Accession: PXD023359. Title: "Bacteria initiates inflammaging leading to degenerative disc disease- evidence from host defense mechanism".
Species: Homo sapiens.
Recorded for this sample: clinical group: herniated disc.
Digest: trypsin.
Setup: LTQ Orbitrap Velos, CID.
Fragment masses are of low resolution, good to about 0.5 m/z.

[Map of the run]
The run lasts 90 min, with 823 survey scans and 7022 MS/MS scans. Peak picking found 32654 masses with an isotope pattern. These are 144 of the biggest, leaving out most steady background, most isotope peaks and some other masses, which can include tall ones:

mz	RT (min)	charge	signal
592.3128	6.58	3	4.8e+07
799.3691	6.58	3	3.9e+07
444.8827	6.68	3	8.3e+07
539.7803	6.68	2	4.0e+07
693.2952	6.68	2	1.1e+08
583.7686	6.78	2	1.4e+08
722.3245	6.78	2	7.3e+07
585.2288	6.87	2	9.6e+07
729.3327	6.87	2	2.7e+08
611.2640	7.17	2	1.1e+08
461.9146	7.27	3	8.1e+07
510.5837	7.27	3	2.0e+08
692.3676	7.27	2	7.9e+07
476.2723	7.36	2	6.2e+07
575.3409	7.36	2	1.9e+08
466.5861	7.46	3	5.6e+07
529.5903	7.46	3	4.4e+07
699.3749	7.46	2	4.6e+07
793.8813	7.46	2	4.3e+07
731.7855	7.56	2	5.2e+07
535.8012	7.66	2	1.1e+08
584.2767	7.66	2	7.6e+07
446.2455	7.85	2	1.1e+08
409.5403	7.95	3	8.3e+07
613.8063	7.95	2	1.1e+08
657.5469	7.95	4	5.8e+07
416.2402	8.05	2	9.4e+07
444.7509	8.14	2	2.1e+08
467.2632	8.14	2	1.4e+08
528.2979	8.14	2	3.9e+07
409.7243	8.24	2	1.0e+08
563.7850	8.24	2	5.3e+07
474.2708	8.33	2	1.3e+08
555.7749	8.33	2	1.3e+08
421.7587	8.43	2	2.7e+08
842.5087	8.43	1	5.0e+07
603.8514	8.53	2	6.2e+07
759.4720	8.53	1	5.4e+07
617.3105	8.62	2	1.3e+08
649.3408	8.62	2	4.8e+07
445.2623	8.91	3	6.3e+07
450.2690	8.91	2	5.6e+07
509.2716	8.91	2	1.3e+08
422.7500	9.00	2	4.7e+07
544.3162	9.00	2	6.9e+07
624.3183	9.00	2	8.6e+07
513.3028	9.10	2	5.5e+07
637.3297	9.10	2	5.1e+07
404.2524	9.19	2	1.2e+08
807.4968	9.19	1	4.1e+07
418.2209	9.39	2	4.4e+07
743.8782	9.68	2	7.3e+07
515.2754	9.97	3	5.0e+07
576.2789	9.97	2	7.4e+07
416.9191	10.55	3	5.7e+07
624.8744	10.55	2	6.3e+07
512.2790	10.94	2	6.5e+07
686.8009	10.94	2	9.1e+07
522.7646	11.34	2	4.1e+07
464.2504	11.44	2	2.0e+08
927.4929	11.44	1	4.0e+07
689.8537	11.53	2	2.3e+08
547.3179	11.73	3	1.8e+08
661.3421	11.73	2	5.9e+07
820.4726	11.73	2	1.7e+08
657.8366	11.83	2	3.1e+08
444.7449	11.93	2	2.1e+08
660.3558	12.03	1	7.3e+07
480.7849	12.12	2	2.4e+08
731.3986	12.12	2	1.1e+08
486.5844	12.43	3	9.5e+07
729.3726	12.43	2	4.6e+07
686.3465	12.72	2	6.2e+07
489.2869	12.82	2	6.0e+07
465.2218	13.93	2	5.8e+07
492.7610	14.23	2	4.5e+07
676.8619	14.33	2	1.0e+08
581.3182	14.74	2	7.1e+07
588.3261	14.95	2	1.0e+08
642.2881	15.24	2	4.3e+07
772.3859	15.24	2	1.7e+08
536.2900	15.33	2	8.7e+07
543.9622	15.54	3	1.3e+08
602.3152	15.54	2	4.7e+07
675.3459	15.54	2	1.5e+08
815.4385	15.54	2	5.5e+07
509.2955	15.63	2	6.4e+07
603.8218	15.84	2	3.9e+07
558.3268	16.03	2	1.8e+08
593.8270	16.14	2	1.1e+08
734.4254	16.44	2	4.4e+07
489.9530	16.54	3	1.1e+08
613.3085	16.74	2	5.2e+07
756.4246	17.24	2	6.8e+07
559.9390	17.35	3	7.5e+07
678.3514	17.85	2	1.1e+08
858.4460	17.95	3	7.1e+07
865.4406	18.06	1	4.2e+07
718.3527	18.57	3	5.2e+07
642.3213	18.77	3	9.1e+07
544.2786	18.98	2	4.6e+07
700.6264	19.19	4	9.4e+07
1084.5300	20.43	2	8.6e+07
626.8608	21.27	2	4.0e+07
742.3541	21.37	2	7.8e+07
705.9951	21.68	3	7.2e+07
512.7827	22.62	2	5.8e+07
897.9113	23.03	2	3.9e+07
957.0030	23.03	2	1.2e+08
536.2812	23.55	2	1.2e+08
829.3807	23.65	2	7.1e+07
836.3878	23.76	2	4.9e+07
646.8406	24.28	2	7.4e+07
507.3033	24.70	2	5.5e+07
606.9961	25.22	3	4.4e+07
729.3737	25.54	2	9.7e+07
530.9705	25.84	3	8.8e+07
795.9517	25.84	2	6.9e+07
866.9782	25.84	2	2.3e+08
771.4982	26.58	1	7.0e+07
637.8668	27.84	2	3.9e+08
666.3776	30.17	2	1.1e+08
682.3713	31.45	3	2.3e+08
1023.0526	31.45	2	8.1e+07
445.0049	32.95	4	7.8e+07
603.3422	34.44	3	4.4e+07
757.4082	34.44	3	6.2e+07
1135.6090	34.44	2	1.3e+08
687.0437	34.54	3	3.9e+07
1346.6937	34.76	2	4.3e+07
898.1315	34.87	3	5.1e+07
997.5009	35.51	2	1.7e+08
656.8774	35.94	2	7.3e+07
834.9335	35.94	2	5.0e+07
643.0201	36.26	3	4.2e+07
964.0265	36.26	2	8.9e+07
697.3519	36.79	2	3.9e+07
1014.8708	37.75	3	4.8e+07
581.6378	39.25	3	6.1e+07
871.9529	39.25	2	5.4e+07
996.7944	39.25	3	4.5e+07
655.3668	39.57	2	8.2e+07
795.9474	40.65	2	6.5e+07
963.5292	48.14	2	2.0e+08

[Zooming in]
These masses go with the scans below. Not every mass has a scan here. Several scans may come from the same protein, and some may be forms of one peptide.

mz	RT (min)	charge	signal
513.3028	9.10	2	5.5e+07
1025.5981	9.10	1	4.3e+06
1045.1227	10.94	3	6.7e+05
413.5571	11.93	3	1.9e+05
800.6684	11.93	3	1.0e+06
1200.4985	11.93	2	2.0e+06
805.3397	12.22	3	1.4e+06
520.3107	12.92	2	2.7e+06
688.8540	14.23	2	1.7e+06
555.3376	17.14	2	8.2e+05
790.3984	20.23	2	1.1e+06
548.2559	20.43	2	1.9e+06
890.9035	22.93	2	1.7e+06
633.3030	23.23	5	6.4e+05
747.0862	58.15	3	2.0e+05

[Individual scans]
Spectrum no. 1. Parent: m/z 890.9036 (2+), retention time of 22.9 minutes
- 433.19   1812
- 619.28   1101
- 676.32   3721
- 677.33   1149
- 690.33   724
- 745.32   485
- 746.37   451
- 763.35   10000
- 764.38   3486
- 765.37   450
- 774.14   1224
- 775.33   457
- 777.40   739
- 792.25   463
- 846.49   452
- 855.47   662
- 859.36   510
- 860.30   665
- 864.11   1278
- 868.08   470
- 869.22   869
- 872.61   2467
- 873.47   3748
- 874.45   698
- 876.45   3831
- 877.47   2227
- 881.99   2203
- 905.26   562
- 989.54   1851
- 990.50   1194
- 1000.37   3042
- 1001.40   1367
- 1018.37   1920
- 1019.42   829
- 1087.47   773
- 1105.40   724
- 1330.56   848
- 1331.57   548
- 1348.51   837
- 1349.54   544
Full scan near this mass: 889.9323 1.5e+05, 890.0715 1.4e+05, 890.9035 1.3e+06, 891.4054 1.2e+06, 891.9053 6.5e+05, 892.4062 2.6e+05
Fragment assignments: y_3 +EER 433.19 | y_5 +K(+14.02)T 676.32 | y_6 +S 763.35 | y_7 +I 876.45 | b_8 905.26 | b_9 +I 1018.37 | b_10 +S 1105.40 | b_12 +K(+14.02)T 1348.51 | y_6-H2O 745.32 | y_7-NH3 859.36 | b_9-H2O 1000.37 | b_10-H2O 1087.47 | b_12-H2O 1330.56 | parent-H2O 2+ 881.99 | y_5 M+1 677.33 | y_6 M+1 764.38 | y_7 M+1 877.47 | b_9 M+1 1019.42
Call: DAVQNC(+57.02)C(+57.02)GISK(+14.02)TEER
Confidence: 15%
Alternative assignments: DAVQNC(+57.02)C(+57.02)GISKTE(+14.02)ER (confidence 10%); DAVQNC(+57.02)C(+57.02)GISKTEE(+14.02)R (confidence 10%); anything else (confidence 65%)
The fragments leave the site open.
Protein: Cartilage intermediate layer protein 1 (CILP, O75339), if the peptide is right

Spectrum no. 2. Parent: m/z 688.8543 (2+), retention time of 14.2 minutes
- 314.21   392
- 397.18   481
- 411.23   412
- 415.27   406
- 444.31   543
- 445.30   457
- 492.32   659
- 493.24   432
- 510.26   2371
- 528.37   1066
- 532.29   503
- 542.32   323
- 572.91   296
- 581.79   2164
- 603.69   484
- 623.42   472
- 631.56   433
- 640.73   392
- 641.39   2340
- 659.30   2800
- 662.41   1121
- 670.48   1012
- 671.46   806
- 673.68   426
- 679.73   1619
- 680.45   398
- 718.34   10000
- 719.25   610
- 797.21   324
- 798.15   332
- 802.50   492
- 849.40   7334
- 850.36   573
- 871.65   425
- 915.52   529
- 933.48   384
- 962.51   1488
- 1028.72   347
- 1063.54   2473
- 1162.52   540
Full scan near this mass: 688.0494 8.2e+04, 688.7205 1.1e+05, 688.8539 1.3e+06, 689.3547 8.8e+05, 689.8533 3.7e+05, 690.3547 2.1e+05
Fragment assignments: y_4 493.24 | y_6 +PQ 718.34 | y_7 +M 849.40 | y_8 +I 962.51 | y_9 +T 1063.54 | y_9 2+ 532.29 | y_10 +V 1162.52 | y_10 2+ 581.79 | b_3 +TLV 314.21 | b_4 +T 415.27 | b_5 +I 528.37 | b_6 +M 659.30 | b_10 1028.72 | b_4-H2O 397.18 | b_5-H2O 510.26 | b_6-H2O 641.39 | parent-H2O 2+ 679.73 | y_6 M+1 719.25 | y_7 M+1 850.36
Call: TLVTIMPQGSC(+71.04)R
Confidence: 70%
Alternative assignments: anything else (confidence 30%)
Protein: Cartilage intermediate layer protein 2 (CILP2, Q8IUL8), if the peptide is right

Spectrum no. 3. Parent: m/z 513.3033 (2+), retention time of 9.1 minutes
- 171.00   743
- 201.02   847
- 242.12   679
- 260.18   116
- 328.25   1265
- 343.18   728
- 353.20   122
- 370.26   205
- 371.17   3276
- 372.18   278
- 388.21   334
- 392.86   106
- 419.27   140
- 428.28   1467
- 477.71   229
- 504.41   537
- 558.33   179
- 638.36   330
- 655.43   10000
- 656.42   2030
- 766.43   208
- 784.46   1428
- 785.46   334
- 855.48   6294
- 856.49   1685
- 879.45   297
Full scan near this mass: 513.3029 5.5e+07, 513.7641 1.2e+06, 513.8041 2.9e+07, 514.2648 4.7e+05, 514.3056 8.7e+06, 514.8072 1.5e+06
Fragment assignments: y_2 +LK 260.18 | y_3 +Q 388.21 | y_5 +GI 558.33 | y_6 +P 655.43 | y_6 2+ 328.25 | y_7 +E 784.46 | y_8 +A 855.48 | y_8 2+ 428.28 | y_9 2+ +V 477.71 | b_2 +AV 171.00 | b_4 +AE 371.17 | b_9 879.45 | y_3-H2O 370.26 | b_4-H2O 353.20 | a_4 343.18 | parent-H2O 2+ 504.41 | b_4 M+1 372.18 | y_6 M+1 656.42 | y_7 M+1 785.46 | y_8 M+1 856.49
Call: AVAEPGIQLK
Confidence: 99%
Protein: Cartilage oligomeric matrix protein (COMP, P49747) (or a close relative)

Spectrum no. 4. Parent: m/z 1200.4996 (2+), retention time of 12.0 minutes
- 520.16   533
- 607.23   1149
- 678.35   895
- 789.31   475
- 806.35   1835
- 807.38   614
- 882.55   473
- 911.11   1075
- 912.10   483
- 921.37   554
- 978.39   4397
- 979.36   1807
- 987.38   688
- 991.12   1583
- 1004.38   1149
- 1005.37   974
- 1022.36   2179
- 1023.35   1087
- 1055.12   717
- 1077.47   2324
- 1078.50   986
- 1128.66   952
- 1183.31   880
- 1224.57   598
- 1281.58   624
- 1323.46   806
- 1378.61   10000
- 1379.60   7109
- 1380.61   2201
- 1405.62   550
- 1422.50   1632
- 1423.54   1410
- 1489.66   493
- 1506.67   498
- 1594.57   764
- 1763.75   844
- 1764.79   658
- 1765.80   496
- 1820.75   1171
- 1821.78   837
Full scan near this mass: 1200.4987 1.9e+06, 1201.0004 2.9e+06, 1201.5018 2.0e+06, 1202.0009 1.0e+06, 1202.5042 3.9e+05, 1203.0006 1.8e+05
Fragment assignments: y_4 520.16 | y_5 +S 607.23 | y_6 +A 678.35 | y_7 +Q 806.35 | y_8 +D 921.37 | y_9 +G 978.39 | y_10 +V 1077.47 | y_11 +F 1224.57 | y_12 +G 1281.58 | y_13 +P 1378.61 | y_14 +Q 1506.67 | y_16 +PC(+57.02) 1763.75 | y_16 2+ 882.55 | y_17 +G 1820.75 | y_17 2+ 911.11 | y_18 2+ +C(+57.02) 991.12 | y_19 2+ +Q 1055.12 | y_20 2+ +F 1128.66 | b_9 1022.36 | b_12 +PGF 1323.46 | b_13 +V 1422.50 | b_15 +GD 1594.57 | y_7-NH3 789.31 | y_14-NH3 1489.66 | b_9-H2O 1004.38 | b_13-NH3 1405.62 | y_7 M+1 807.38 | y_9 M+1 979.36 | b_9 M+1 1023.35 | y_10 M+1 1078.50 | y_13 M+1 1379.60 | b_13 M+1 1423.54 | y_16 M+1 1764.79 | y_17 M+1 1821.78
Call: GSFQC(+57.02)GPC(+57.02)QPGFVGDQASGC(+57.02)QR
Confidence: 99%
Protein: Cartilage oligomeric matrix protein (COMP, P49747)

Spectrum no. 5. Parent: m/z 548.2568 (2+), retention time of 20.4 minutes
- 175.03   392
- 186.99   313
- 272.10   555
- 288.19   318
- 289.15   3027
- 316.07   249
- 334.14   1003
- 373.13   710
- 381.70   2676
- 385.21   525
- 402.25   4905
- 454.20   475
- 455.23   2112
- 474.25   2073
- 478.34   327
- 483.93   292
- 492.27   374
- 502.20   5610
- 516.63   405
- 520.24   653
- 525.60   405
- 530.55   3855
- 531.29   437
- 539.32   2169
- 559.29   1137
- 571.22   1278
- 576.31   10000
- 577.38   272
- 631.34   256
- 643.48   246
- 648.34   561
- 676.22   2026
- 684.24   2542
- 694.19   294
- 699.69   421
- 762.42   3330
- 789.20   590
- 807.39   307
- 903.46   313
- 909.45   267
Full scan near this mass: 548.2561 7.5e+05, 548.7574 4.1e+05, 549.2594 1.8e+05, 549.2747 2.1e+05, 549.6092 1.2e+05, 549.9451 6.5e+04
Fragment assignments: y_1 +R 175.03 | y_2 +N 289.15 | y_3 +L 402.25 | y_4 +C(+71.04) 576.31 | y_5 +W 762.42 | y_5 2+ 381.70 | y_6 +F 909.45 | y_6 2+ 455.23 | y_7 2+ +G 483.93 | b_2 +EG 186.99 | b_3 +F 334.14 | b_4 +W 520.24 | b_5 +C(+71.04) 694.19 | b_6 +L 807.39 | y_2-NH3 272.10 | y_3-NH3 385.21 | y_4-NH3 559.29 | b_3-H2O 316.07 | b_4-H2O 502.20 | b_5-H2O 676.22 | b_7-H2O 903.46 | a_4 492.27 | parent-H2O 2+ 539.32 | y_4 M+1 577.38
Call: EGFWC(+71.04)LNR
Confidence: 90%
Protein: Cartilage intermediate layer protein 1 (CILP, O75339)

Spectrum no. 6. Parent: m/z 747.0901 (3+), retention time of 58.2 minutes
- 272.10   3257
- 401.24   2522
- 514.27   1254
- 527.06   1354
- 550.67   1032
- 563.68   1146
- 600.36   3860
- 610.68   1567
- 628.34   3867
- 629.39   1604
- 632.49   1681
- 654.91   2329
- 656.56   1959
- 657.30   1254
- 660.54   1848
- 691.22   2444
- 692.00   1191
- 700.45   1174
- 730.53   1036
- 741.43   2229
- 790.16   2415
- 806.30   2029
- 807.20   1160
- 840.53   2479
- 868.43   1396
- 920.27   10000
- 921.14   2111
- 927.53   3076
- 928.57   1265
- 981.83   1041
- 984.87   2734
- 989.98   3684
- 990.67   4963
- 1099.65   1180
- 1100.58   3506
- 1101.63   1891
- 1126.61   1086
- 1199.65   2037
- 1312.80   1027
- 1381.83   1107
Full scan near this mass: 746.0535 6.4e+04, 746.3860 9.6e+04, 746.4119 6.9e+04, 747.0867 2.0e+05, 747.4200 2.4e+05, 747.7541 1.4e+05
Fragment assignments: y_2 +PR 272.10 | y_3 +E 401.24 | y_4 +L 514.27 | y_5 +N 628.34 | y_6 +I 741.43 | y_7 +V 840.53 | y_8 +S 927.53 | y_18 2+ 989.98 | b_10 1100.58 | b_10 2+ 550.67 | b_11 +V 1199.65 | b_11 2+ 600.36 | b_12 +I 1312.80 | b_12 2+ 657.30 | b_13 2+ +S 700.45 | b_15 2+ +VI 806.30 | b_17 2+ +NL 920.27 | b_18 2+ +E 984.87 | y_5 M+1 629.39 | y_8 M+1 928.57 | b_10 M+1 1101.63
Call: FLPSEQIQ(+0.98)GVVISVINLEPR
Confidence: 45%
Alternative assignments: FLPSEQ(+0.98)IQGVVISVINLEPR (confidence 40%); anything else (confidence 15%)
The fragments leave the site open.
Protein: Cartilage intermediate layer protein 1 (CILP, O75339)

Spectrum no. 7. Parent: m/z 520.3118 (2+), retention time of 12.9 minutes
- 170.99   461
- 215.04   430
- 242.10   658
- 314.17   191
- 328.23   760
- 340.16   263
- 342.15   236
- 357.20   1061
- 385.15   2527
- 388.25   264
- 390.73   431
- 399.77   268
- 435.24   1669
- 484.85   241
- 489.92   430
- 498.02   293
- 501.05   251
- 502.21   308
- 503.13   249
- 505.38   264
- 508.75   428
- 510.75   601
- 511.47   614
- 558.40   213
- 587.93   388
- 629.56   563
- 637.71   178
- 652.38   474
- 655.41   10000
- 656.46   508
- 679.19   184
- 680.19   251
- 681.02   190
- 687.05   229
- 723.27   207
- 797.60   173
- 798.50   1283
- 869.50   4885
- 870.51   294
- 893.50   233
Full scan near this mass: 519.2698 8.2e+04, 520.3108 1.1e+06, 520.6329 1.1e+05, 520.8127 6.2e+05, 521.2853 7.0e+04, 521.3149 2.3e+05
Against scan 3, the neutral mass is about 14.02 Da heavier. Shared peaks include scan 3's b_2, y_3, y_5, y_6 and y_6 2+. Moved by the same mass, divided by the ion's charge: that scan's b_4 to 385.15, b_9 to 893.50, y_7 to 798.50, y_8 to 869.50, y_8 2+ to 435.24.
Fragment assignments: y_3 +QLK 388.25 | y_5 +GI 558.40 | y_6 +P 655.41 | y_6 2+ 328.23 | y_7 +E(+14.02) 798.50 | y_7 2+ 399.77 | y_8 +A 869.50 | y_8 2+ 435.24 | y_9 2+ +V 484.85 | b_2 +AV 170.99 | b_3 +A 242.10 | b_4 +E(+14.02) 385.15 | b_7 +PGI 652.38 | b_9 +QL 893.50 | a_4 357.20 | y_6 M+1 656.46 | y_8 M+1 870.51
Call: AVAE(+14.02)PGIQLK
Confidence: 90%
Protein: Cartilage oligomeric matrix protein (COMP, P49747) (or a close relative)

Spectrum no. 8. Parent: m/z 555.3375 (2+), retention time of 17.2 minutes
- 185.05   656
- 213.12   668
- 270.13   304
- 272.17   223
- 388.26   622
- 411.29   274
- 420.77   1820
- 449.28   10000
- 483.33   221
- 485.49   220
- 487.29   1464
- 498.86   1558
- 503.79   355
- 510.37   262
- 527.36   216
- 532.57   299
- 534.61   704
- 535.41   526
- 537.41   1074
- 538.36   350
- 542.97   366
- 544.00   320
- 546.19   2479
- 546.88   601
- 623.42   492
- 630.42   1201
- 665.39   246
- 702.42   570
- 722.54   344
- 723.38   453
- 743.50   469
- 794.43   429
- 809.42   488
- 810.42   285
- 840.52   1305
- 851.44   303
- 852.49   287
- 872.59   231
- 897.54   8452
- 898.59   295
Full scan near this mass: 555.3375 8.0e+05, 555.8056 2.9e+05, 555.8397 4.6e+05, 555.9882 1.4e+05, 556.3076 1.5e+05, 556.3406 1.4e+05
Fragment assignments: y_3 +NVR 388.26 | y_4 +V 487.29 | y_5 +E(+14.02) 630.42 | y_6 +L 743.50 | y_7 +P 840.52 | y_7 2+ 420.77 | y_8 +G 897.54 | y_8 2+ 449.28 | y_9 2+ +V 498.86 | b_2 +IV 213.12 | b_3 +G 270.13 | b_6 +PLE(+14.02) 623.42 | b_7 +V 722.54 | parent-H2O 2+ 546.19 | y_8 M+1 898.59
Call: IVGPLE(+14.02)VNVR
Confidence: 90%
Protein: Cartilage intermediate layer protein 1 (CILP, O75339)

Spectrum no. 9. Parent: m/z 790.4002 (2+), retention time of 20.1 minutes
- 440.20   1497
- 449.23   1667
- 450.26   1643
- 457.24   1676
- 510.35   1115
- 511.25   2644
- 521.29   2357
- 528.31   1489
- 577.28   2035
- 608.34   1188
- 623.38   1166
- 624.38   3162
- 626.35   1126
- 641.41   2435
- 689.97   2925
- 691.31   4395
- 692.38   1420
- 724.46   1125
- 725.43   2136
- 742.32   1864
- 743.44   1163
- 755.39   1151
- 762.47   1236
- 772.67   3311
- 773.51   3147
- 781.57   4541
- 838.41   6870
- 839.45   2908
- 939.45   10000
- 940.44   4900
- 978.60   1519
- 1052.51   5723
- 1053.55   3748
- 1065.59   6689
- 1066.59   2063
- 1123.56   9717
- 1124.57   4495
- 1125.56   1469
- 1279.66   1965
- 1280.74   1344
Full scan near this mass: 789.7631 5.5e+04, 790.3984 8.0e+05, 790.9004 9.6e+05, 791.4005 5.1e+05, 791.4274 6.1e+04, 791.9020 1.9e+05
Fragment assignments: y_4 577.28 | y_5 +N 691.31 | y_6 +F 838.41 | y_7 +T 939.45 | y_8 +L 1052.51 | y_9 +A 1123.56 | y_11 +GV 1279.66 | y_12 2+ +V 689.97 | b_5 457.24 | b_6 +A 528.31 | b_7 +L 641.41 | b_8 +T 742.32 | b_5-NH3 440.20 | b_6-H2O 510.35 | b_6-NH3 511.25 | b_7-H2O 623.38 | b_7-NH3 624.38 | b_8-H2O 724.46 | b_8-NH3 725.43 | parent-H2O 2+ 781.57 | y_5 M+1 692.38 | b_8 M+1 743.44 | y_6 M+1 839.45 | y_7 M+1 940.44 | y_8 M+1 1053.55 | y_9 M+1 1124.57 | y_11 M+1 1280.74
Call: SNVGVALTFNC(+71.04)VER
Confidence: 70%
Alternative assignments: anything else (confidence 30%)
Protein: Cartilage intermediate layer protein 1 (CILP, O75339), if the peptide is right

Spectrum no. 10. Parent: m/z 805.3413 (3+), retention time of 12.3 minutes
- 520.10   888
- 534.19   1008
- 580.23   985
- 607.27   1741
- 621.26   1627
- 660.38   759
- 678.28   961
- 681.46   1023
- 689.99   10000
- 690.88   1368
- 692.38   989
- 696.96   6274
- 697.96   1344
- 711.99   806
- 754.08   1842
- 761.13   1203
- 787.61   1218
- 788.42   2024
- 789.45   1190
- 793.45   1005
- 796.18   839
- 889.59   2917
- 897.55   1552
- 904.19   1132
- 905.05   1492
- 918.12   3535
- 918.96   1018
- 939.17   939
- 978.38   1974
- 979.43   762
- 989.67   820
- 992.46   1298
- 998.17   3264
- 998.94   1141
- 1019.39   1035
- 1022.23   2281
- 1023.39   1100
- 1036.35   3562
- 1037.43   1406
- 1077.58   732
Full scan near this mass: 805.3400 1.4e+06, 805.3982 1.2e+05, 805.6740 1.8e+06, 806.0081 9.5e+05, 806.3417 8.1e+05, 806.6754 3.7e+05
Fragment assignments: nothing assigned
Call: not identified

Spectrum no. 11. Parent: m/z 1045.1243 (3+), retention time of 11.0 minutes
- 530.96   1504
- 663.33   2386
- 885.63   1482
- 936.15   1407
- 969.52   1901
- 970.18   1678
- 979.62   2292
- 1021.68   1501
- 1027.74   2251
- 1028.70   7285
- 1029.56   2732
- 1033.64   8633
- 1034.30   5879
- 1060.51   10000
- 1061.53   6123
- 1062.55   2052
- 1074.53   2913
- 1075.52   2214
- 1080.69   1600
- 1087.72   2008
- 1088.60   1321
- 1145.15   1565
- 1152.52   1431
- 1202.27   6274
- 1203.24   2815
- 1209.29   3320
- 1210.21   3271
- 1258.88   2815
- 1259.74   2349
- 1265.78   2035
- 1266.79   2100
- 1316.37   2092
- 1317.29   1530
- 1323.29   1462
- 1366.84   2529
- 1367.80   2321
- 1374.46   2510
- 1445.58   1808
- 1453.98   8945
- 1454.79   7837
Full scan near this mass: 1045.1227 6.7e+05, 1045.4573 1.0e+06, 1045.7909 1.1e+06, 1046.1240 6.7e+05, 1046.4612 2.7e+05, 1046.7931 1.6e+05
Fragment assignments: nothing assigned
Call: unknown

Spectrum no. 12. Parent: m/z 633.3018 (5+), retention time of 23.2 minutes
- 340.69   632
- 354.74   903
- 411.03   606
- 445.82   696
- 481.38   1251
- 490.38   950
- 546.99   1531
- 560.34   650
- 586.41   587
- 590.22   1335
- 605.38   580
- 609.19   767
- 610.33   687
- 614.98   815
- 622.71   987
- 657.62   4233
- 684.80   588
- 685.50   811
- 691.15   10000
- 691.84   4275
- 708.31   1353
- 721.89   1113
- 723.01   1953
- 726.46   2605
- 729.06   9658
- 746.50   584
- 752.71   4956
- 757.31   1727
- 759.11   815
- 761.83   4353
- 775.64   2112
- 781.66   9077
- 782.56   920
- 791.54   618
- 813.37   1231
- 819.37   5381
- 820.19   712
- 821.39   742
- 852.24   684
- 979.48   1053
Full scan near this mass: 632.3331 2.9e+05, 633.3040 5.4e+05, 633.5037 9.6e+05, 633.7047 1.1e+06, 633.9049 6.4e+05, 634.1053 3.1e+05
Fragment assignments: y_6 819.37 | y_13 2+ 759.11 | y_15 3+ +NH 590.22 | y_17 3+ +SD 657.62 | y_18 3+ +T 691.15 | y_19 3+ +L 729.06 | y_20 3+ +A 752.71 | y_21 3+ +S 781.66 | b_5 609.19 | b_6 +V 708.31 | b_6 2+ 354.74 | b_7 +L 821.39 | b_9 +SA 979.48 | b_9 2+ 490.38 | b_10 2+ +L 546.99 | y_6 M+1 820.19
Call: C(+71.04)SPHLVLSALTSDNHGATYAFSGTHYWR
Confidence: 35%
Alternative assignments: anything else (confidence 65%)
Protein: Hemopexin (HPX, P02790), if the peptide is right

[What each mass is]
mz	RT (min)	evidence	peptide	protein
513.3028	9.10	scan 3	AVAEPGIQLK	COMP (or a close relative)
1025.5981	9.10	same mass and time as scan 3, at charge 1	AVAEPGIQLK	COMP (or a close relative)
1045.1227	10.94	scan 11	unassigned	-
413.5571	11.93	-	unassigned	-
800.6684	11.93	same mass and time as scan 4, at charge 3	GSFQC(+57.02)GPC(+57.02)QPGFVGDQASGC(+57.02)QR	COMP
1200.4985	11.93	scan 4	GSFQC(+57.02)GPC(+57.02)QPGFVGDQASGC(+57.02)QR	COMP
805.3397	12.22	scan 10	unassigned	-
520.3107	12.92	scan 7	AVAE(+14.02)PGIQLK	COMP (or a close relative)
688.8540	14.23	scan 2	TLVTIMPQGSC(+71.04)R (uncertain)	CILP2, if the peptide is right
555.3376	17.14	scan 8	IVGPLE(+14.02)VNVR	CILP
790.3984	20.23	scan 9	SNVGVALTFNC(+71.04)VER (uncertain)	CILP, if the peptide is right
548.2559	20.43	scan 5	EGFWC(+71.04)LNR	CILP
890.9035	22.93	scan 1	DAVQNC(+57.02)C(+57.02)GISK(+14.02)TEER (only a guess)	CILP, if the peptide is right
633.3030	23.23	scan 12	C(+71.04)SPHLVLSALTSDNHGATYAFSGTHYWR (only a guess)	HPX, if the peptide is right
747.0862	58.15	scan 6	FLPSEQIQ(+0.98)GVVISVINLEPR (site uncertain)	CILP

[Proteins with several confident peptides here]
- Scans 3, 4 and 7: 2 peptides of Cartilage oligomeric matrix protein (COMP, P49747). These scans cover residues 202-223 and 629-638 of its 757 residues. 1 of the peptides could also come from a close relative.
- Scans 5, 6 and 8: 3 peptides of Cartilage intermediate layer protein 1 (CILP, O75339). These scans cover residues 115-122, 764-783 and 960-969 of its 1184 residues. Scans 1 and 9 may belong here too.